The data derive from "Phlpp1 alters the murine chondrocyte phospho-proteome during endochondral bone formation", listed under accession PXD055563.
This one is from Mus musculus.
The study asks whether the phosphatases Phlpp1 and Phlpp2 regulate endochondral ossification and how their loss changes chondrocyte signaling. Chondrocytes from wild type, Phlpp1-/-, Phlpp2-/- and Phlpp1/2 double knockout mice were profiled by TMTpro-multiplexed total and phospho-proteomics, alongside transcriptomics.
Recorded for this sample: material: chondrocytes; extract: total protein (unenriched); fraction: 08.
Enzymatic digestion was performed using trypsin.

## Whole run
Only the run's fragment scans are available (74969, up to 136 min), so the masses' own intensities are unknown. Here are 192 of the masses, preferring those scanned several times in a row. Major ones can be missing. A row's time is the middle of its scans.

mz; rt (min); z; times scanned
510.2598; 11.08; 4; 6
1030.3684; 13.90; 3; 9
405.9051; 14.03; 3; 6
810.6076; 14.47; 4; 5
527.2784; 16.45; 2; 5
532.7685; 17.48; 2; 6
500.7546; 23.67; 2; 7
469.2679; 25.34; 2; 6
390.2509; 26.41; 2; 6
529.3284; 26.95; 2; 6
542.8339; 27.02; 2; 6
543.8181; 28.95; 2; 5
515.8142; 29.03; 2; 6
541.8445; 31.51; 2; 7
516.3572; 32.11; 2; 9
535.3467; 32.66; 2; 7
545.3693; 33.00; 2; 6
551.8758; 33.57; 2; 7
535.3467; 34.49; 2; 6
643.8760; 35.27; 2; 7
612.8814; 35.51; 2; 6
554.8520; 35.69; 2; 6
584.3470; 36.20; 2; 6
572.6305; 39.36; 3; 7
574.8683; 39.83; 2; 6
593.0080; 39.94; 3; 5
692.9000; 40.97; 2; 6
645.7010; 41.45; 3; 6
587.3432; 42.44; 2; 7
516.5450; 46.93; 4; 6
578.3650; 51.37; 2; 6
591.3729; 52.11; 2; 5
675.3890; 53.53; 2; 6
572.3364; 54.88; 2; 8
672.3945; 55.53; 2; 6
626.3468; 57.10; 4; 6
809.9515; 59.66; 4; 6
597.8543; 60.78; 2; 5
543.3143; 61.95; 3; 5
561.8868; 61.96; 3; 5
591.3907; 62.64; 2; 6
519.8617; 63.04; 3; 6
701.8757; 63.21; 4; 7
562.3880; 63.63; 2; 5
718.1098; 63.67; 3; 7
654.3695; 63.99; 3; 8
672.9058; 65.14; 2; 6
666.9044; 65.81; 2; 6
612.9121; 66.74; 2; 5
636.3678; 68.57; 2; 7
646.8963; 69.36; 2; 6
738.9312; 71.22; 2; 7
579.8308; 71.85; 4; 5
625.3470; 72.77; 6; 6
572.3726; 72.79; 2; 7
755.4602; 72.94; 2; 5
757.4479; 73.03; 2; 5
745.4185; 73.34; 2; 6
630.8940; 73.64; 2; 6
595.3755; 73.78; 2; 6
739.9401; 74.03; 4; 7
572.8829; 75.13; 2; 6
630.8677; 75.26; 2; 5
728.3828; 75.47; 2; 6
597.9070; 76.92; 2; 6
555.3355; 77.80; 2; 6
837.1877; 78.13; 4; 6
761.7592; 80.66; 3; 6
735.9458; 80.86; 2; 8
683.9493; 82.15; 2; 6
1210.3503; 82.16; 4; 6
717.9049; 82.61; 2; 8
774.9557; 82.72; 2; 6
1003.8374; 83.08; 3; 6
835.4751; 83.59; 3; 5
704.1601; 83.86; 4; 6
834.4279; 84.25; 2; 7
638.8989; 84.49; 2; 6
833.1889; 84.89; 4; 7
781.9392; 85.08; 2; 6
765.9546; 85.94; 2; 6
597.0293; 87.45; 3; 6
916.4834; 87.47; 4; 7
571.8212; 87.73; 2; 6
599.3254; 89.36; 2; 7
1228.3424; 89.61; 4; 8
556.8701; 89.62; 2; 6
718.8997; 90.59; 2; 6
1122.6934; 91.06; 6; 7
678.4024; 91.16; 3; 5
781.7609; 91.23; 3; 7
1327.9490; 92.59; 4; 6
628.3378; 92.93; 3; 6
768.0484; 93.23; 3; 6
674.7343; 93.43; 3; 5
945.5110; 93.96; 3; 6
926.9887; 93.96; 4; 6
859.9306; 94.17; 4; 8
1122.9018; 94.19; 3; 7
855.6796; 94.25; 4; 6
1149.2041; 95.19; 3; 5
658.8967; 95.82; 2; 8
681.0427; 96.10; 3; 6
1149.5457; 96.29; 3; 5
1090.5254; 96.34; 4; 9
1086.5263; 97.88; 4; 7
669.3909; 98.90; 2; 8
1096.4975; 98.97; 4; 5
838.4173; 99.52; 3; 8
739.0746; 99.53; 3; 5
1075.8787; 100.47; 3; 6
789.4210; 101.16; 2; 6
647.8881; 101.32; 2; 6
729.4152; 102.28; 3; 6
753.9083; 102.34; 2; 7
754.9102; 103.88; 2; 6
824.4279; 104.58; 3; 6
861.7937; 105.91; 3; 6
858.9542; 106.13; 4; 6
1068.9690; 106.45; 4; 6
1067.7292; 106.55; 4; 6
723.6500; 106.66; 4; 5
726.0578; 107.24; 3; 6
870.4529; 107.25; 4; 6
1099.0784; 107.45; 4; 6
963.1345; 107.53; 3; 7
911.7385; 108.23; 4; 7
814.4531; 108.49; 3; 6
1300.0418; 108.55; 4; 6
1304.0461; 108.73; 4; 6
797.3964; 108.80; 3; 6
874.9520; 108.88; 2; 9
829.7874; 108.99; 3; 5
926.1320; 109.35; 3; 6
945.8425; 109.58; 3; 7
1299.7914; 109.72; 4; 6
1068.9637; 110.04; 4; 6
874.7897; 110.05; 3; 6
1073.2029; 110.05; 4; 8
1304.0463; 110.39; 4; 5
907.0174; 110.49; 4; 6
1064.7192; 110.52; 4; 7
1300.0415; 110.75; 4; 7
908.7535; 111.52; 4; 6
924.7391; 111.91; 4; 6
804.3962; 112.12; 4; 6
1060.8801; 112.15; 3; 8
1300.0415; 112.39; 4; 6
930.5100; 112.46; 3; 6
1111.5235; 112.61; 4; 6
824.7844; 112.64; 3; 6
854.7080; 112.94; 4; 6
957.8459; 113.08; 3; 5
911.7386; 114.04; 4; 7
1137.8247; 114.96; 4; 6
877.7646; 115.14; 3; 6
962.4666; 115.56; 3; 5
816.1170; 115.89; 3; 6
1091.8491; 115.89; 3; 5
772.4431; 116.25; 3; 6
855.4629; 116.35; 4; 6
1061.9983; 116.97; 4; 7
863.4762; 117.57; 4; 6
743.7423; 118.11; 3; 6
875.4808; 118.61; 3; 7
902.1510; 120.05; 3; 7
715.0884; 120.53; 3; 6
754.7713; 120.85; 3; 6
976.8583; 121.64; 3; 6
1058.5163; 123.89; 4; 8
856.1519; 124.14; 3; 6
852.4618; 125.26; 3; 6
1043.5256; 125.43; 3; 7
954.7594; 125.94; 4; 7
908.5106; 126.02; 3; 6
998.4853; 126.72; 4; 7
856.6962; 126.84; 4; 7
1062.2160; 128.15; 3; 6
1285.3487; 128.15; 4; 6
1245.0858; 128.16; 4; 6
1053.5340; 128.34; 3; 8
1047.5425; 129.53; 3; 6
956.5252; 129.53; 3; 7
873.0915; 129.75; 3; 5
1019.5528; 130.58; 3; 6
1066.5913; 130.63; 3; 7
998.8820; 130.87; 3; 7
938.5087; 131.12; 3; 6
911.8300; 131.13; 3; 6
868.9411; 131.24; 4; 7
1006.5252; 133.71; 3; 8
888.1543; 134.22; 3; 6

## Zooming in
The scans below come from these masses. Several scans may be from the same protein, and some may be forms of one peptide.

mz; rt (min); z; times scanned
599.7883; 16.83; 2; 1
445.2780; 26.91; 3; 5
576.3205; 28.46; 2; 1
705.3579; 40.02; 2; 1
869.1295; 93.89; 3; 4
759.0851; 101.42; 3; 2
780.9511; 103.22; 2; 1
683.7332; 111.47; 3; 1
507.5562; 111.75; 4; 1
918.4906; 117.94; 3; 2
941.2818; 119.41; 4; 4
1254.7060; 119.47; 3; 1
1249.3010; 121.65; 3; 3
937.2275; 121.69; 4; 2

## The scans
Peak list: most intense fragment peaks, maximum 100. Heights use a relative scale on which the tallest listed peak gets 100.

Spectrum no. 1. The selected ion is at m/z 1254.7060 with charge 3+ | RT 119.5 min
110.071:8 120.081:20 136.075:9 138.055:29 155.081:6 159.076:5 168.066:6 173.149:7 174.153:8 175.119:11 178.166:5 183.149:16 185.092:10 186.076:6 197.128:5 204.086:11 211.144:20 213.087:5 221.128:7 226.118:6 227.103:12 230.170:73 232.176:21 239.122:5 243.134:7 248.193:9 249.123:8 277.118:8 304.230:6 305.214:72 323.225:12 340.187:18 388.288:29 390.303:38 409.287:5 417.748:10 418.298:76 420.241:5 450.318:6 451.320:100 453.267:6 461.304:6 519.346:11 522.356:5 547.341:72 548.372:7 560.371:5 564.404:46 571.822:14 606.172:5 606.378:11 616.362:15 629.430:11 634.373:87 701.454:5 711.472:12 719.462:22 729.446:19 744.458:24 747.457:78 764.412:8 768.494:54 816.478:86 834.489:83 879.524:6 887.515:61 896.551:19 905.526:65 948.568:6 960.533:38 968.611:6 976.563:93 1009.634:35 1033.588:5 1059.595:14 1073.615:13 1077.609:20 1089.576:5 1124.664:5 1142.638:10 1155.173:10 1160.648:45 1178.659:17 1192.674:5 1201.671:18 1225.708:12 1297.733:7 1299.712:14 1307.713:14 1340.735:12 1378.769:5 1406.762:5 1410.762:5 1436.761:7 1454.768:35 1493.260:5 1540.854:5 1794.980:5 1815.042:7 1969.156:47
Matched peaks: 120.08 (immonium F), 159.08 (internal SA), 183.15 (internal PL-CO), 197.13 (internal PV), 211.14 (internal PL), 221.13 (internal TF-CO), 227.10 (internal EP), 243.13 (internal LE), 249.12 (internal TF), 277.12 (internal FE), 305.21 (intact tag), 340.19 (internal EPL), 390.30 (a1), 418.30 (b1), 451.32 (y1), 519.35 (a2), 547.34 (b2), 564.40 (y2), 606.38 (a3), 616.36 (b3-H2O), 629.43 (internal PVK[TMTpro]), 634.37 (b3), 711.47 (y3), 719.46 (a4), 729.45 (b4-H2O), 744.46 (internal PVK[TMTpro]D), 747.46 (b4), 764.41 (internal K[TMTpro]DTD), 768.49 (y4), 816.48 (b5-H2O), 834.49 (b5), 879.52 (y5-NH3), 887.52 (b6-H2O), 896.55 (y5), 905.53 (b6), 948.57 (a7), 960.53 (internal PVK[TMTpro]DTD), 968.61 (internal PLEPVK[TMTpro]), 976.56 (b7), 1009.63 (y6), 1059.60 (b8-H2O), 1077.61 (b8), 1124.66 (y7), 1160.65 (b9-H2O), 1178.66 (b9), 1225.71 (y8), 1307.71 (b10-H2O), 1340.74 (y9), 1436.76 (b11-H2O), 1454.77 (b11), 1969.16 (y12)
Possible peptides:
1. [TMTpro]-LESLSAATTFEPLEPVK[TMTpro]DTDIQGFLK[TMTpro], 99%
From: Nuclear pore complex protein Nup93 (Nup93, Q8BJ71)

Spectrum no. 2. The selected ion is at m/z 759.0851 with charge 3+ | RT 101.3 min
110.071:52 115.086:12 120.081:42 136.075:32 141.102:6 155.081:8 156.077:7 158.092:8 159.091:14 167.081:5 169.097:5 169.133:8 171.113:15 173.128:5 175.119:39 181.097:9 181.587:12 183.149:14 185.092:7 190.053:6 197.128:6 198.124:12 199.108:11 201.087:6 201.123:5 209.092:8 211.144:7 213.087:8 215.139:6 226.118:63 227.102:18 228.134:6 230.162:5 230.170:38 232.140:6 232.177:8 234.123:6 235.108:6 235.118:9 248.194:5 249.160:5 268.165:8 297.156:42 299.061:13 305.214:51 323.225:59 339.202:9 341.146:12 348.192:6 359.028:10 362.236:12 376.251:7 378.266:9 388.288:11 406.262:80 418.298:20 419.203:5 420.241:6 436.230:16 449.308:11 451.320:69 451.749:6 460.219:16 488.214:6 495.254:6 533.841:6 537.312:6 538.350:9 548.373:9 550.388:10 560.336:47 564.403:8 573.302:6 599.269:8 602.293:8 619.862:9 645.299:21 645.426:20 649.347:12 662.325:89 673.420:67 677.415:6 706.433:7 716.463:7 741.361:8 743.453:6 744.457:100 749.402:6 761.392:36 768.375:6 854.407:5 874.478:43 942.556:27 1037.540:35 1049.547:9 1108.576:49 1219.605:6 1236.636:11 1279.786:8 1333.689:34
Matched peaks: 120.08 (immonium F), 136.08 (immonium Y), 141.10 (internal AP-CO), 155.08 (internal PG), 158.09 (y1-NH3), 169.10 (internal AP), 169.13 (internal VP-CO), 171.11 (internal GL), 175.12 (y1), 181.10 (internal PT-H2O), 197.13 (internal VP), 198.12 (internal PQ-CO), 199.11 (internal PT), 209.09 (internal PE-H2O), 226.12 (internal PQ), 227.10 (internal PE), 235.11 (internal AY), 268.17 (internal PGL), 297.16 (internal PQA), 305.21 (intact tag), 339.20 (internal PGLA), 341.15 (internal PEN), 348.19 (internal AYL), 378.27 (a1), 406.26 (b1), 419.20 (y3-NH3), 436.23 (y3), 460.22 (internal PQAY), 488.21 (internal PENF), 495.25 (internal PTPQA), 560.34 (b3), 573.30 (internal PQAYL), 645.30 (y5-NH3), 645.43 (a4), 662.33 (y5), 673.42 (b4), 716.46 (a5), 744.46 (b5), 761.39 (y6), 874.48 (y7), 942.56 (b7), 1037.54 (y8), 1108.58 (y9), 1219.61 (y10-NH3), 1236.64 (y10), 1333.69 (y11)
Possible peptides:
1. [TMTpro]-TPGLAPTPQAYLVPENFR, 99%
From: E3 ubiquitin-protein ligase ZNF598 (Znf598, Q80YR4)

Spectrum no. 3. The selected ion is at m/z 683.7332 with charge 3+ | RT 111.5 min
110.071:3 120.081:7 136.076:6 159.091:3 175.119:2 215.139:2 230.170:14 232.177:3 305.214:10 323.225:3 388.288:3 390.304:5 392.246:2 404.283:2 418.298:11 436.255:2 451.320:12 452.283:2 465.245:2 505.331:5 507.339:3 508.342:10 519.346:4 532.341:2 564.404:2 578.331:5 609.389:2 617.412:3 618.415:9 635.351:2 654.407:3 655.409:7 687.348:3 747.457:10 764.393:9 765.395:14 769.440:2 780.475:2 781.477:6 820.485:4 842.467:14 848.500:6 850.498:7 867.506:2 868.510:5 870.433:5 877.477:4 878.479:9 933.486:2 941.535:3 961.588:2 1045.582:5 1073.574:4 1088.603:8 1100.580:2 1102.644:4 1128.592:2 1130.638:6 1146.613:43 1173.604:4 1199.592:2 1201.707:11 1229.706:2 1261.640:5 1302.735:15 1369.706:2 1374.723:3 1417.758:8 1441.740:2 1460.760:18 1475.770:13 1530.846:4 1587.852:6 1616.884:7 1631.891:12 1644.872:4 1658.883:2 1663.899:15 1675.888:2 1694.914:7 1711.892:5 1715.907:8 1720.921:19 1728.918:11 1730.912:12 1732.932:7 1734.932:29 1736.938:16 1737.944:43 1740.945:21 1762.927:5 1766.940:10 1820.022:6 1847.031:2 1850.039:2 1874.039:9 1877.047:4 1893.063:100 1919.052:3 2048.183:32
Matched peaks: no ion series assigned
Possible peptides: unknown

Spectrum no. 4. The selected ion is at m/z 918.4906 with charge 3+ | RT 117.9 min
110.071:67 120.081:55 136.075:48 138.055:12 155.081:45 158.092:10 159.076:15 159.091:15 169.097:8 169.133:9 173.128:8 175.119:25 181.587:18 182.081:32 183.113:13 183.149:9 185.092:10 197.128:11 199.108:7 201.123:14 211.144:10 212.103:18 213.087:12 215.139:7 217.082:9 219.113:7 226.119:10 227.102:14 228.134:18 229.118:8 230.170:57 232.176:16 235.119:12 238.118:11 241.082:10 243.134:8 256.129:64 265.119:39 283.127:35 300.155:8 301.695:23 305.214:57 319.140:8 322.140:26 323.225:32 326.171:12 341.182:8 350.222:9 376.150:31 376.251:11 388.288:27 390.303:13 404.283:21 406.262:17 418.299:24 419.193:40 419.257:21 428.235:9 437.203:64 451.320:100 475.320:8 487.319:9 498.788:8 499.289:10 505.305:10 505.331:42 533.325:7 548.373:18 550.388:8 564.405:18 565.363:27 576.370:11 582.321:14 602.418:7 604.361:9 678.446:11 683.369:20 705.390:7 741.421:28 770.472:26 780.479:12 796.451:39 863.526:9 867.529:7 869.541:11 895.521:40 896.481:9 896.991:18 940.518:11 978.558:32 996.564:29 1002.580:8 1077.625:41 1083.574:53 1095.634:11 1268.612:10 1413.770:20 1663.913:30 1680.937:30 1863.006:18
Matched peaks: 110.07 (immonium H), 120.08 (immonium F), 136.08 (immonium Y), 182.08 (y1), 228.13 (internal LGG), 238.12 (internal PGT-H2O), 256.13 (internal PGT), 265.12 (y2-H2O), 283.13 (y2), 305.21 (intact tag), 319.14 (internal FGN), 322.14 (y3-H2O), 419.19 (y4-H2O), 419.26 (b1), 437.20 (y4), 582.32 (b2), 683.37 (b3), 796.45 (b4), 867.53 (a5), 895.52 (b5), 896.48 (b13(2+)), 896.99 (b13(2+) M+1), 978.56 (b6-H2O), 996.56 (b6), 1077.63 (b7-H2O), 1095.63 (b7), 1413.77 (b10), 1663.91 (b12), 1863.01 (b14)
Possible peptides:
1. [TMTpro]-NYTLVTVFGNLHQAQLGGVPGTY, 99%
From: Nuclear pore complex protein Nup93 (Nup93, Q8BJ71)

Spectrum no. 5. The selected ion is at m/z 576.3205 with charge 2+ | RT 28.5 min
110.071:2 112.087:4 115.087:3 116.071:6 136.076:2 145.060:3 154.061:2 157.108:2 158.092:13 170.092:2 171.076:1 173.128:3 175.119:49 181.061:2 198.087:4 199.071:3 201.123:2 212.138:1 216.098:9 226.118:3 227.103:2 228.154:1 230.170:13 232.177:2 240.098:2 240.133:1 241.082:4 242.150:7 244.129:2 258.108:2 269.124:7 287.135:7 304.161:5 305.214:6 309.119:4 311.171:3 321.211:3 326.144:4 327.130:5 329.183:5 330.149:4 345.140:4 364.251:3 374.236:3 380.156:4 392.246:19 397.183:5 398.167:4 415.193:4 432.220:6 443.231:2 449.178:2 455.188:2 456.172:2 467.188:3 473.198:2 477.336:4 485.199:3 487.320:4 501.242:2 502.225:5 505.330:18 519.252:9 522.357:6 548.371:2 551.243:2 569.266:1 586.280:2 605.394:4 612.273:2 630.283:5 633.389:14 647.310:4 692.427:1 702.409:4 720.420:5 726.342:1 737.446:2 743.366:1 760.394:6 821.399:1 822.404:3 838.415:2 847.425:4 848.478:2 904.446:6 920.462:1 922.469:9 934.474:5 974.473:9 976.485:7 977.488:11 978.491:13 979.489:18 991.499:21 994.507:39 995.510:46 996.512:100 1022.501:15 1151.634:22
Matched peaks: 112.09 (immonium R-NH3), 157.11 (y1-H2O), 158.09 (y1-NH3), 175.12 (y1), 287.14 (y2-NH3), 304.16 (y2), 305.21 (intact tag), 311.17 (internal LQS-H2O), 327.13 (internal SQE-H2O), 329.18 (internal LQS), 345.14 (internal SQE), 364.25 (a1), 392.25 (b1), 415.19 (y3-NH3), 432.22 (y3), 473.20 (internal QSQE), 477.34 (a2), 487.32 (b2-H2O), 501.24 (y4-H2O), 502.23 (y4-NH3), 505.33 (b2), 519.25 (y4), 605.39 (a3), 630.28 (y5-NH3), 633.39 (b3), 647.31 (y5), 692.43 (a4), 702.41 (b4-H2O), 720.42 (b4), 743.37 (y6-NH3), 760.39 (y6), 848.48 (b5), 1151.63 (precursor)
Possible peptides:
1. [TMTpro]-SLQSQER, 99%
From: Endonuclease domain-containing 1 protein (Endod1, Q8C522)

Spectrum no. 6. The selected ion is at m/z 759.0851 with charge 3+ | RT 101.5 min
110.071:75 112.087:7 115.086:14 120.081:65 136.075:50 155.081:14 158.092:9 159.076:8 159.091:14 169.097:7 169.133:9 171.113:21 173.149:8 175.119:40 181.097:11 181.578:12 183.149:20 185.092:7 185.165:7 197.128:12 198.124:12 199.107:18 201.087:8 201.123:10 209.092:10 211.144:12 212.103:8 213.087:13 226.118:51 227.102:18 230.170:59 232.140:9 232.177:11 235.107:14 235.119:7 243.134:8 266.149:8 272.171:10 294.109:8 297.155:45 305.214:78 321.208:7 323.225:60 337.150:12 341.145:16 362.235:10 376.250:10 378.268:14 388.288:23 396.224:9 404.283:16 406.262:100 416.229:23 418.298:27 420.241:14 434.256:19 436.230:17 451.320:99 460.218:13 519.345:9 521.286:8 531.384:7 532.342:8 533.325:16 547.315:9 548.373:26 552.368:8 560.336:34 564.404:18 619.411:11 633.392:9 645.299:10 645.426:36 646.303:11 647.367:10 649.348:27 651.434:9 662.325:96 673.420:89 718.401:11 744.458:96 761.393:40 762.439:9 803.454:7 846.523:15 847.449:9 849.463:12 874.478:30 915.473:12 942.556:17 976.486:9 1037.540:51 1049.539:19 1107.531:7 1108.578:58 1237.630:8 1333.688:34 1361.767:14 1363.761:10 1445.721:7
The same precursor as scan 2 and at about the same time. Recurring here: scan 2's y1, y3, y5, y6, y7, y8, y9 and y11.
Matched peaks: 112.09 (immonium R-NH3), 120.08 (immonium F), 136.08 (immonium Y), 158.09 (y1-NH3), 175.12 (y1), 297.16 (internal PQA), 305.21 (intact tag), 341.15 (internal PEN), 378.27 (a1), 406.26 (b1), 436.23 (y3), 460.22 (internal PQAY), 532.34 (a3), 560.34 (b3), 645.30 (y5-NH3), 645.43 (a4), 662.33 (y5), 673.42 (b4), 744.46 (b5), 761.39 (y6), 874.48 (y7), 942.56 (b7), 1037.54 (y8), 1108.58 (y9), 1333.69 (y11)
Possible peptides:
1. [TMTpro]-TPGLAPTPQAYLVPENFR, 99%
From: E3 ubiquitin-protein ligase ZNF598 (Znf598, Q80YR4)

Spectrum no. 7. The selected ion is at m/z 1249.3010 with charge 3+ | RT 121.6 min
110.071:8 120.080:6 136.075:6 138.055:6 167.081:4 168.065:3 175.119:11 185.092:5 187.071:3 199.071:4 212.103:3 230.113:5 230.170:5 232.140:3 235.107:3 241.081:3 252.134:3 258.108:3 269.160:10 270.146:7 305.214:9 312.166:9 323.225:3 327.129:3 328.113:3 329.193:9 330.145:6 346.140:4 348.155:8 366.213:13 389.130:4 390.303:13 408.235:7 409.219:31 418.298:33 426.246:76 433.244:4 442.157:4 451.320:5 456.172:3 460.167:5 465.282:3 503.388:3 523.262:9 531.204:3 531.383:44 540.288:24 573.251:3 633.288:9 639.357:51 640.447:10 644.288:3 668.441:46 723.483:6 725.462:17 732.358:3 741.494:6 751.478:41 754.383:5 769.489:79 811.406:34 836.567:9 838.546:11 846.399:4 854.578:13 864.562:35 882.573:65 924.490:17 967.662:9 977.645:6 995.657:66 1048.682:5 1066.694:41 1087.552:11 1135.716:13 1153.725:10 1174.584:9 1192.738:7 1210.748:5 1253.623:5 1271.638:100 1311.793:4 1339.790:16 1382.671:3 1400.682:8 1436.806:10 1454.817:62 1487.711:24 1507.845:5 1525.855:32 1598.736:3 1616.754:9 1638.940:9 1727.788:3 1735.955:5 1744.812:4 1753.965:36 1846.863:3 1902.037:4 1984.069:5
Matched peaks: 110.07 (immonium H), 120.08 (immonium F), 136.08 (immonium Y), 167.08 (internal PS-H2O), 175.12 (y1), 185.09 (internal PS), 187.07 (internal GE), 212.10 (internal NP), 230.11 (internal TQ), 232.14 (y2), 252.13 (internal PPG), 258.11 (internal QE), 305.21 (intact tag), 312.17 (y3-NH3), 329.19 (y3), 330.15 (internal PSY-H2O), 348.16 (internal PSY), 389.13 (internal SGED), 390.30 (a1), 408.24 (y4-H2O), 409.22 (y4-NH3), 418.30 (b1), 426.25 (y4), 465.28 (internal LHTL), 503.39 (a2), 523.26 (y5-NH3), 531.38 (b2), 540.29 (y5), 633.29 (internal PSYIGD), 639.36 (y6), 640.45 (a3), 668.44 (b3), 741.49 (a4), 751.48 (b4-H2O), 754.38 (y7), 769.49 (b4), 811.41 (y8), 854.58 (a5), 864.56 (b5-H2O), 882.57 (b5), 924.49 (y9), 967.66 (a6), 977.65 (b6-H2O), 995.66 (b6), 1048.68 (b7-H2O), 1066.69 (b7), 1087.55 (y10), 1135.72 (b8-H2O), 1153.73 (b8), 1174.58 (y11), 1192.74 (b9-H2O), 1210.75 (b9), 1253.62 (y12-H2O), 1271.64 (y12), 1311.79 (a10), 1339.79 (b10), 1382.67 (y13-H2O), 1400.68 (y13), 1436.81 (b11-H2O), 1454.82 (b11), 1487.71 (y14), 1507.85 (b12-H2O), 1525.86 (b12), 1598.74 (y15-H2O), 1616.75 (y15), 1638.94 (b13), 1727.79 (y16-NH3), 1735.96 (b14-H2O), 1744.81 (y16), 1753.97 (b14), 1984.07 (b16-H2O)
Possible peptides:
1. [TMTpro]-ILHTLLASGEDALDFTQESEPSYIGDVNPPGR, 99%
From: Nuclear pore complex protein Nup93 (Nup93, Q8BJ71)

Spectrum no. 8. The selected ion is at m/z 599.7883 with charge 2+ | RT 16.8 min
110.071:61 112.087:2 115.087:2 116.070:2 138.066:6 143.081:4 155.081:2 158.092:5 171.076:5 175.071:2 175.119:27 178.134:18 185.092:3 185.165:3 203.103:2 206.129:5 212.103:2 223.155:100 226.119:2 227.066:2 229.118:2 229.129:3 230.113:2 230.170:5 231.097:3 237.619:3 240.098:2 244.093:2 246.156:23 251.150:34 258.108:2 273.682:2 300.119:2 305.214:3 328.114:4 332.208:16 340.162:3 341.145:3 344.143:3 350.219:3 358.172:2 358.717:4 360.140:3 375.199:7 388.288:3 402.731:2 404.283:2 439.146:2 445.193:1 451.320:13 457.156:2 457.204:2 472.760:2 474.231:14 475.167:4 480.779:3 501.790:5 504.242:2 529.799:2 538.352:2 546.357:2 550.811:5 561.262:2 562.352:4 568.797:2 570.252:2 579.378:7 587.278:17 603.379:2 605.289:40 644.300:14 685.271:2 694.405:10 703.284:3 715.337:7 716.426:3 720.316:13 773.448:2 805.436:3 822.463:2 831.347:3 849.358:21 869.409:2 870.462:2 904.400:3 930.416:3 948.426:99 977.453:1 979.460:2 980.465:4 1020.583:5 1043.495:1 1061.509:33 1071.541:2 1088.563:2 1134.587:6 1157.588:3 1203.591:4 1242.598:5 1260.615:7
Matched peaks: 112.09 (immonium R-NH3), 158.09 (y1-NH3), 175.12 (y1), 229.13 (y2-NH3), 246.16 (y2), 305.21 (intact tag), 358.17 (y3-NH3), 375.20 (y3), 504.24 (y4)
Possible peptides:
1. [TMTpro]-TEC[Carbamidomethyl]EEAR, 90%
From: Sperm-associated antigen 5 (Spag5, Q7TME2)

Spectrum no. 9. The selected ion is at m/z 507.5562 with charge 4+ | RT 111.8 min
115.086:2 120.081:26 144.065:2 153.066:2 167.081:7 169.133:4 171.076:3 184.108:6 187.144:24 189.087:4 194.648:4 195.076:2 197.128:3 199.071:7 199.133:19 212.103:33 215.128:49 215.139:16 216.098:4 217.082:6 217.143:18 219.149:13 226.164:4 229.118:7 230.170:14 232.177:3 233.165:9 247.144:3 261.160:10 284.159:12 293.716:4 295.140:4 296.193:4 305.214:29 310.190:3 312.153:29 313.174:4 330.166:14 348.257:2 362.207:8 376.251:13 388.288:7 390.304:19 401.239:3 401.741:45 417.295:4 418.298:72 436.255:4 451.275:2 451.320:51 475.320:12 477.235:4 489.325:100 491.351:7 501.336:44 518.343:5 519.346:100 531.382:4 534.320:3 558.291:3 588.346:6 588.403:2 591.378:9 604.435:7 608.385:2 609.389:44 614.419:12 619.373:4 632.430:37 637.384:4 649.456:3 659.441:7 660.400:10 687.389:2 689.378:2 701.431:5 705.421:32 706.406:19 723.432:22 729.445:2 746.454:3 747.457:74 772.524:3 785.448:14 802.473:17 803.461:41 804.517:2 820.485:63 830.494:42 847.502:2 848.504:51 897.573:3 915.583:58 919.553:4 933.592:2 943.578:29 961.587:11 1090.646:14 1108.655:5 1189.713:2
Matched peaks: 120.08 (immonium F), 169.13 (internal VP-CO), 184.11 (internal PN-CO), 187.14 (internal TL-CO), 189.09 (internal DT-CO), 197.13 (internal VP), 199.07 (internal DT-H2O), 212.10 (internal PN), 215.14 (internal TL), 216.10 (internal NT), 217.08 (internal DT), 219.15 (internal FV-CO), 226.16 (y1(2+)), 229.12 (internal LD), 233.17 (internal IF-CO), 247.14 (internal FV), 261.16 (internal IF), 296.19 (y3-H2O(2+)), 305.21 (intact tag), 312.15 (internal TLD-H2O), 330.17 (internal TLD), 362.21 (internal TIF), 390.30 (a1), 401.74 (y5-H2O(2+)), 418.30 (b1), 451.28 (y6-H2O(2+)), 451.32 (y1), 477.24 (internal DTIF), 491.35 (a2), 501.34 (b2-H2O), 519.35 (b2), 591.38 (y3-H2O), 604.44 (a3), 609.39 (y3), 614.42 (b3-H2O), 632.43 (b3), 705.42 (y4-H2O), 706.41 (y4-NH3), 723.43 (y4), 729.45 (b4-H2O), 747.46 (b4), 802.47 (y5-H2O), 803.46 (y5-NH3), 820.49 (y5), 830.49 (b5-H2O), 848.50 (b5), 919.55 (y6), 933.59 (a6), 943.58 (b6-H2O), 961.59 (b6), 1090.65 (b7-H2O), 1108.66 (b7), 1189.71 (b8-H2O)
Possible peptides:
1. [TMTpro]-LTLDTIFVPNTGK[TMTpro], 99%
From: Non-selective voltage-gated ion channel VDAC3 (Vdac3, Q60931)

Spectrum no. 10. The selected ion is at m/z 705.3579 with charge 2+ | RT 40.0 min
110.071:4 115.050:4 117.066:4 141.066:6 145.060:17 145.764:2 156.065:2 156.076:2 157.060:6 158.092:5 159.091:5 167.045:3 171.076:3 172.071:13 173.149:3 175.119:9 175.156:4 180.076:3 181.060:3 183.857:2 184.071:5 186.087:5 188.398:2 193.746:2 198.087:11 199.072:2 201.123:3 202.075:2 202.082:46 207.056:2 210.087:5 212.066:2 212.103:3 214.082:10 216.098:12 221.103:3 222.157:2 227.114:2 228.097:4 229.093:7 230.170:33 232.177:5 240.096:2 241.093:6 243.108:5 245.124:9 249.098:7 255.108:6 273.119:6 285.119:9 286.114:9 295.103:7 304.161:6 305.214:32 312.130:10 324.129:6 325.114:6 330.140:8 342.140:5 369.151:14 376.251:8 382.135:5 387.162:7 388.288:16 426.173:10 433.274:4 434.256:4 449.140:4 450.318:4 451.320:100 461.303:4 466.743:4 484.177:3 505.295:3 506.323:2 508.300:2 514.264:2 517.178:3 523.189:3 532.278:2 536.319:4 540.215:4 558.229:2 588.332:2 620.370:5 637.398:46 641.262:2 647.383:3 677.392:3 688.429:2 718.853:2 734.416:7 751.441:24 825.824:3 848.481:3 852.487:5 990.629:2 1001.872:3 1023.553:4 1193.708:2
Matched peaks: 115.05 (internal GG), 117.07 (a2), 145.06 (b2), 159.09 (immonium W), 172.07 (internal GN), 184.07 (b3-H2O), 186.09 (internal GGA), 198.09 (internal NT-H2O), 202.08 (b3), 216.10 (internal NT), 229.09 (internal GGN), 243.11 (internal GGAG), 245.12 (a4), 255.11 (b4-H2O), 273.12 (b4), 286.11 (internal GGGN), 305.21 (intact tag), 312.13 (b5-H2O), 330.14 (b5), 369.15 (b6-H2O), 387.16 (b6), 426.17 (b7-H2O), 451.32 (y1), 532.28 (y7-NH3(2+)), 540.22 (b8-H2O), 558.23 (b8), 620.37 (y2-NH3), 637.40 (y2), 641.26 (b9-H2O), 734.42 (y3-NH3), 751.44 (y3), 852.49 (y4), 1023.55 (y6)
Possible peptides:
1. SGGAGGGNTNWK[TMTpro], 99%
From: Replication protein A 70 kDa DNA-binding subunit (Rpa1, Q8VEE4)

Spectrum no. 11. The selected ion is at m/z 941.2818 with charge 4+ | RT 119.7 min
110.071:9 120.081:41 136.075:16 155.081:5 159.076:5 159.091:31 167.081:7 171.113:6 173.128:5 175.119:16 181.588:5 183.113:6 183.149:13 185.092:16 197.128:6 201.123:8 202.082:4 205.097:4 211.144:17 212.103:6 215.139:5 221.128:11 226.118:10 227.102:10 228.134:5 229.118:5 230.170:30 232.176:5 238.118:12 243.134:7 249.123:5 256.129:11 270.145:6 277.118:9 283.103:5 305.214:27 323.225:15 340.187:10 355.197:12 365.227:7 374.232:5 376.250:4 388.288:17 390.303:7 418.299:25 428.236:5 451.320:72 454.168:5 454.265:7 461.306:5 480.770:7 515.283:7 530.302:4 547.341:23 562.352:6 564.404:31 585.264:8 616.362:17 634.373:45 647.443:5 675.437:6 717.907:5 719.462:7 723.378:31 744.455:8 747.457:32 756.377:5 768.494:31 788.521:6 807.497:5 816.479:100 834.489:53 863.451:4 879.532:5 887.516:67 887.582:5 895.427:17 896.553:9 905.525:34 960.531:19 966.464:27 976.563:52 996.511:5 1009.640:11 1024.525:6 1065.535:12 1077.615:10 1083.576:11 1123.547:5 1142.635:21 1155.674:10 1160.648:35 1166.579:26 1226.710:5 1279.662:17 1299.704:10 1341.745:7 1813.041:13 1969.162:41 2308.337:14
The same neutral mass as scan 1, at another charge and at about the same time. Shared peaks include that scan's b7, b8, y1, y2, y4, y5, y6 and y12.
Matched peaks: 120.08 (immonium F), 159.08 (internal SA), 173.13 (internal SL-CO), 183.11 (internal SL-H2O), 183.15 (internal PL-CO), 197.13 (internal PV), 201.12 (internal SL), 205.10 (internal GF), 211.14 (internal PL), 215.14 (internal LE-CO), 221.13 (internal TF-CO), 227.10 (internal EP), 229.12 (internal DI), 243.13 (internal LE), 249.12 (internal TF), 277.12 (internal FE), 305.21 (intact tag), 340.19 (internal EPL), 390.30 (a1), 418.30 (b1), 451.32 (y1), 547.34 (b2), 564.40 (y2), 616.36 (b3-H2O), 634.37 (b3), 719.46 (a4), 744.46 (internal PVK[TMTpro]D), 747.46 (b4), 768.49 (y4), 816.48 (b5-H2O), 834.49 (b5), 879.53 (y5-NH3), 887.52 (b6-H2O), 896.55 (y5), 905.53 (b6), 960.53 (internal PVK[TMTpro]DTD), 976.56 (b7), 1009.64 (y6), 1077.62 (b8), 1160.65 (b9-H2O), 1969.16 (y12), 2308.34 (y15)
Possible peptides:
1. [TMTpro]-LESLSAATTFEPLEPVK[TMTpro]DTDIQGFLK[TMTpro], 99%
From: Nuclear pore complex protein Nup93 (Nup93, Q8BJ71)

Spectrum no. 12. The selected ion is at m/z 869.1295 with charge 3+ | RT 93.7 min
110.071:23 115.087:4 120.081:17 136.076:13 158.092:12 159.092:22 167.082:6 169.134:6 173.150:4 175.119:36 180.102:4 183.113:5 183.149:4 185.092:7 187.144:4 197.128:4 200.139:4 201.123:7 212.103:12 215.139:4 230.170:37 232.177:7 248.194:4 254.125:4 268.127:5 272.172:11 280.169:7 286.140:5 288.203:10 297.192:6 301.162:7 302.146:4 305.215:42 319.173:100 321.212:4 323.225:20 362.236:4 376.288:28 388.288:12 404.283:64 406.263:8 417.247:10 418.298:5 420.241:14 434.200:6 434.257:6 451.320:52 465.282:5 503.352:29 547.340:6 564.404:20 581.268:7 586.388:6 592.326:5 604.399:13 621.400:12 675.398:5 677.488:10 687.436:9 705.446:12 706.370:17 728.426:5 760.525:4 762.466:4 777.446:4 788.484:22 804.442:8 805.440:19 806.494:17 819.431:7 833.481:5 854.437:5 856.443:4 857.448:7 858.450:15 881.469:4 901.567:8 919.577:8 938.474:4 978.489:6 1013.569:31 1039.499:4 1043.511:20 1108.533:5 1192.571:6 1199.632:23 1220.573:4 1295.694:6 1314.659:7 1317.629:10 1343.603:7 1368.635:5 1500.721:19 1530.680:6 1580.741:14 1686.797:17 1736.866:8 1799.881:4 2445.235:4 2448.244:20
Matched peaks: 120.08 (immonium F), 158.09 (y1-NH3), 159.09 (immonium W), 175.12 (y1), 183.11 (internal VT-H2O), 187.14 (internal TL-CO), 197.13 (internal TL-H2O), 201.12 (internal VT), 215.14 (internal TL), 301.16 (y3-H2O), 302.15 (y3-NH3), 305.22 (intact tag), 319.17 (y3), 376.29 (a1), 404.28 (b1), 434.20 (y4), 503.35 (b2), 581.27 (y5), 586.39 (b3-H2O), 604.40 (b3), 687.44 (b4-H2O), 705.45 (b4), 788.48 (b5-H2O), 806.49 (b5), 901.57 (b6-H2O), 919.58 (b6), 1013.57 (y6), 1043.51 (y16-NH3(2+)), 1199.63 (y8), 1314.66 (y9), 1500.72 (y11), 1686.80 (y12), 1799.88 (y13)
Possible peptides:
1. [TMTpro]-VVTTTLWGEDADK[TMTpro]FDGSR, 99%
From: Replication protein A 70 kDa DNA-binding subunit (Rpa1, Q8VEE4)

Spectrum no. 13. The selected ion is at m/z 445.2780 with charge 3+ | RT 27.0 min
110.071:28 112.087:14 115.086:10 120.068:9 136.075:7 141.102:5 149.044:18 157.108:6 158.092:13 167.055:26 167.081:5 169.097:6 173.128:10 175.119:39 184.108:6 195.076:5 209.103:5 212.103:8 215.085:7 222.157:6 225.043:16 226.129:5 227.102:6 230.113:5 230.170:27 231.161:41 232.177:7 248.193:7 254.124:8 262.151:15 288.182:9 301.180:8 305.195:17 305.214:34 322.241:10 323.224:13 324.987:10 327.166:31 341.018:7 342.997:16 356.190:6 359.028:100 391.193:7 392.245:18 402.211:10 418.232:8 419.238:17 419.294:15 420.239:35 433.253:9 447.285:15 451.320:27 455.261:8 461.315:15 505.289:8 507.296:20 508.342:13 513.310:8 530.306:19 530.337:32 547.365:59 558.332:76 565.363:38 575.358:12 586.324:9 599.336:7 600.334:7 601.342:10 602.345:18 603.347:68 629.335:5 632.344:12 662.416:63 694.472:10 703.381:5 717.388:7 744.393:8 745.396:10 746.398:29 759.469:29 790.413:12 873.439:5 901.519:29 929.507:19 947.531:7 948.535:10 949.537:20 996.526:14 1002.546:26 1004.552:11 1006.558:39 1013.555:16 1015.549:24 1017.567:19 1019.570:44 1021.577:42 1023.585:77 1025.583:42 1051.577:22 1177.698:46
Matched peaks: 112.09 (immonium R-NH3), 212.10 (internal PGG), 231.16 (b1(2+)), 288.18 (b2(2+)), 305.21 (intact tag), 433.25 (b6-H2O(2+)), 451.32 (y1), 461.32 (b1), 508.34 (y2), 547.37 (a2), 558.33 (b2-NH3), 565.36 (y3), 575.36 (b2), 662.42 (y4), 759.47 (y5)
Possible peptides:
1. [TMTpro]-RNPPGGK[TMTpro], 99%
From: Jupiter microtubule associated homolog 1 (Jpt1, P97825)

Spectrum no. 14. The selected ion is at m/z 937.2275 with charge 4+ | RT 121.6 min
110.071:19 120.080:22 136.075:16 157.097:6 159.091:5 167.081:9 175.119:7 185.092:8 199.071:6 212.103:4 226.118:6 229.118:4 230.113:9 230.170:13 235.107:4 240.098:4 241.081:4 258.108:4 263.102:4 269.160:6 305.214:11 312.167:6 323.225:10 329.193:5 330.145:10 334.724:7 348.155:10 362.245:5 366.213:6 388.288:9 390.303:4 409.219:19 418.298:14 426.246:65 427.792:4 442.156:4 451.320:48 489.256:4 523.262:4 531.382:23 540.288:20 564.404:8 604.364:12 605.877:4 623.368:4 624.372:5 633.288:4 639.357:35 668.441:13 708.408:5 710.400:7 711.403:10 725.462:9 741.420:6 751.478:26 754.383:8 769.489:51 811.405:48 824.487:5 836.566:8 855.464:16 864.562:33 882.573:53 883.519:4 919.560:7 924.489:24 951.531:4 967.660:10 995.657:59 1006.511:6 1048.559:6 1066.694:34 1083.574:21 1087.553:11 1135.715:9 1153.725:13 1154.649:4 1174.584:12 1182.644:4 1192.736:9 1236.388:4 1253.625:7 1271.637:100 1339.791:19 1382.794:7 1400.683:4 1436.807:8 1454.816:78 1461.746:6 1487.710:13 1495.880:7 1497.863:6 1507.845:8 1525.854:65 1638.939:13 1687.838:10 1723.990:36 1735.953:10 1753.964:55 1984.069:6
Same neutral mass as scan 7, in a different charge state and at about the same time. Recurring here: scan 7's y7, y8, y9, y10, y11, y12, y13 and y14.
Matched peaks: 110.07 (immonium H), 120.08 (immonium F), 136.08 (immonium Y), 157.10 (internal PS-CO), 167.08 (internal PS-H2O), 175.12 (y1), 185.09 (internal PS), 212.10 (internal NP), 229.12 (internal LD), 230.11 (internal TQ), 235.11 (internal DF-CO), 240.10 (internal QE-H2O), 258.11 (internal QE), 263.10 (internal DF), 305.21 (intact tag), 312.17 (y3-NH3), 329.19 (y3), 330.15 (internal PSY-H2O), 334.72 (b3(2+)), 348.16 (internal PSY), 390.30 (a1), 409.22 (y4-NH3), 418.30 (b1), 426.25 (y4), 523.26 (y5-NH3), 531.38 (b2), 540.29 (y5), 605.88 (b9(2+)), 633.29 (internal PSYIGD), 639.36 (y6), 668.44 (b3), 751.48 (b4-H2O), 754.38 (y7), 769.49 (b4), 811.41 (y8), 864.56 (b5-H2O), 882.57 (b5), 924.49 (y9), 967.66 (a6), 995.66 (b6), 1066.69 (b7), 1087.55 (y10), 1135.72 (b8-H2O), 1153.73 (b8), 1174.58 (y11), 1192.74 (b9-H2O), 1253.63 (y12-H2O), 1271.64 (y12), 1339.79 (b10), 1400.68 (y13), 1436.81 (b11-H2O), 1454.82 (b11), 1487.71 (y14), 1497.86 (a12), 1507.85 (b12-H2O), 1525.85 (b12), 1638.94 (b13), 1735.95 (b14-H2O), 1753.96 (b14), 1984.07 (b16-H2O)
Possible peptides:
1. [TMTpro]-ILHTLLASGEDALDFTQESEPSYIGDVNPPGR, 99%
From: Nuclear pore complex protein Nup93 (Nup93, Q8BJ71)

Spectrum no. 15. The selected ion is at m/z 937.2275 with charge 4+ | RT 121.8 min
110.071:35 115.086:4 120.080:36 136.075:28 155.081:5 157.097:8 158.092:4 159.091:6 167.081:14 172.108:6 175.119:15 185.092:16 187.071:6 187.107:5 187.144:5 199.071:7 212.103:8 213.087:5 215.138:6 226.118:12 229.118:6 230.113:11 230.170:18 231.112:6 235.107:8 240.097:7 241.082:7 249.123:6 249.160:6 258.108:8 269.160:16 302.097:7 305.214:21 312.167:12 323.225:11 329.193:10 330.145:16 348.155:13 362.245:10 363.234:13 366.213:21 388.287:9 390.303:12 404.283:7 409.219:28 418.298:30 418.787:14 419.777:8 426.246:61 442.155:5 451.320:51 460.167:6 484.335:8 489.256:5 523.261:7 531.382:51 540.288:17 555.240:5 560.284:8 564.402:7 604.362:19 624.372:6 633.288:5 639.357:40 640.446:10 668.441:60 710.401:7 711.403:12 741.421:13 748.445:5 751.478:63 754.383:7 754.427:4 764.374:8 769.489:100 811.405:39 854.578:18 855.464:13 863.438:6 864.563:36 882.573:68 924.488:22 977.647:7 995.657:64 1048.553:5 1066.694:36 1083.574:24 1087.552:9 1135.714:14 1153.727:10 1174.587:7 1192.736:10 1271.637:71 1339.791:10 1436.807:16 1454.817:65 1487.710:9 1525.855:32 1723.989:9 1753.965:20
Same precursor as scan 14 and at about the same time. Recurring here: that scan's y6, y7, y8, y9, y10, y11, y12 and y14.
Matched peaks: 110.07 (immonium H), 120.08 (immonium F), 136.08 (immonium Y), 155.08 (internal PG), 157.10 (internal PS-CO), 158.09 (y1-NH3), 167.08 (internal PS-H2O), 175.12 (y1), 185.09 (internal PS), 187.07 (internal GE), 187.14 (internal TL-CO), 212.10 (internal NP), 215.14 (internal TL), 229.12 (internal LD), 230.11 (internal TQ), 231.11 (internal FT-H2O), 240.10 (internal QE-H2O), 249.12 (internal FT), 258.11 (internal QE), 302.10 (internal GED), 305.21 (intact tag), 312.17 (y3-NH3), 329.19 (y3), 330.15 (internal PSY-H2O), 348.16 (internal PSY), 390.30 (a1), 409.22 (y4-NH3), 418.30 (b1), 426.25 (y4), 523.26 (y5-NH3), 531.38 (b2), 540.29 (y5), 633.29 (internal PSYIGD), 639.36 (y6), 640.45 (a3), 668.44 (b3), 751.48 (b4-H2O), 754.38 (y7), 754.43 (b12-H2O(2+)), 769.49 (b4), 811.41 (y8), 854.58 (a5), 864.56 (b5-H2O), 882.57 (b5), 924.49 (y9), 977.65 (b6-H2O), 995.66 (b6), 1066.69 (b7), 1087.55 (y10), 1135.71 (b8-H2O), 1153.73 (b8), 1174.59 (y11), 1192.74 (b9-H2O), 1271.64 (y12), 1339.79 (b10), 1436.81 (b11-H2O), 1454.82 (b11), 1487.71 (y14), 1525.86 (b12), 1753.97 (b14)
Possible peptides:
1. [TMTpro]-ILHTLLASGEDALDFTQESEPSYIGDVNPPGR, 99%
From: Nuclear pore complex protein Nup93 (Nup93, Q8BJ71)

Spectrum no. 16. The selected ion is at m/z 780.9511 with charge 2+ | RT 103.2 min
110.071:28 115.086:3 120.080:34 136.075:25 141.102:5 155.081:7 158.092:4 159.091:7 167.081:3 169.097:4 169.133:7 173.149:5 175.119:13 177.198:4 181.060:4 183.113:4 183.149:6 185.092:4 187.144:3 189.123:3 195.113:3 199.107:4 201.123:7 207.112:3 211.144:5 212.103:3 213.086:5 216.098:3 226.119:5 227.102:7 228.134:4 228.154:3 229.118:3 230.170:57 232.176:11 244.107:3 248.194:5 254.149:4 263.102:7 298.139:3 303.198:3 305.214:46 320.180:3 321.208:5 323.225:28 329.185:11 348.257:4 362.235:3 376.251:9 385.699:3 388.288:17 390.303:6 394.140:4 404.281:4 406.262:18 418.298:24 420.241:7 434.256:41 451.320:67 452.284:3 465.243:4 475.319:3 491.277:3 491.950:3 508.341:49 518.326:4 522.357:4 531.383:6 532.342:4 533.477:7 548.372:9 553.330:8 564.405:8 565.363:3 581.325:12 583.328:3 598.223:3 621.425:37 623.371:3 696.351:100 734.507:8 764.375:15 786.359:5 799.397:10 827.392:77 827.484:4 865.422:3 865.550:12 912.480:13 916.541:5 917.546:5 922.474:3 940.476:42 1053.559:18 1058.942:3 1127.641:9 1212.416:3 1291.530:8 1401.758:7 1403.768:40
Matched peaks: 120.08 (immonium F), 263.10 (internal FD), 305.21 (intact tag), 394.14 (internal FDM), 406.26 (a1), 434.26 (b1), 451.32 (y1), 508.34 (y2), 553.33 (a2), 581.33 (b2), 621.43 (y3), 696.35 (b3), 734.51 (y4), 799.40 (a4), 827.39 (b4), 865.55 (y5), 912.48 (a5), 940.48 (b5), 1053.56 (b6), 1127.64 (y7)
Possible peptides:
1. [TMTpro]-EFDMILGK[TMTpro], 99%
From: Nuclear pore complex protein Nup93 (Nup93, Q8BJ71)

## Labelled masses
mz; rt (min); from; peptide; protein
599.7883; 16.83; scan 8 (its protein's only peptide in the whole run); [TMTpro]-TEC[Carbamidomethyl]EEAR; Spag5 (rests on one peptide)
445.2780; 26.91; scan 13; [TMTpro]-RNPPGGK[TMTpro]; Jpt1
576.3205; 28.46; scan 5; [TMTpro]-SLQSQER; Endod1
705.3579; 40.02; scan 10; SGGAGGGNTNWK[TMTpro]; Rpa1
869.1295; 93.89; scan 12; [TMTpro]-VVTTTLWGEDADK[TMTpro]FDGSR; Rpa1
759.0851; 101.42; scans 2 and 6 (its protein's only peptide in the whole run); [TMTpro]-TPGLAPTPQAYLVPENFR; Znf598 (rests on one peptide)
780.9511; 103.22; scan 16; [TMTpro]-EFDMILGK[TMTpro]; Nup93
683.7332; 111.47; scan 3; no label; -
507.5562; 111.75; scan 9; [TMTpro]-LTLDTIFVPNTGK[TMTpro]; Vdac3
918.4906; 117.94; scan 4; [TMTpro]-NYTLVTVFGNLHQAQLGGVPGTY; Nup93
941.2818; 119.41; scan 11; [TMTpro]-LESLSAATTFEPLEPVK[TMTpro]DTDIQGFLK[TMTpro]; Nup93
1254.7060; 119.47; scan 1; [TMTpro]-LESLSAATTFEPLEPVK[TMTpro]DTDIQGFLK[TMTpro]; Nup93
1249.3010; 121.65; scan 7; [TMTpro]-ILHTLLASGEDALDFTQESEPSYIGDVNPPGR; Nup93
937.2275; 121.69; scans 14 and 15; [TMTpro]-ILHTLLASGEDALDFTQESEPSYIGDVNPPGR; Nup93

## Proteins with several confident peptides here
- Scans 1, 4, 7, 11, 14, 15 and 16: 4 peptides of Nuclear pore complex protein Nup93 (Nup93, Q8BJ71). These scans cover residues 78-103, 144-175, 268-290 and 579-586 of its 819 residues.
- Scans 10 and 12: 2 peptides of Replication protein A 70 kDa DNA-binding subunit (Rpa1, Q8VEE4). These scans cover residues 364-381 and 441-452 of its 623 residues.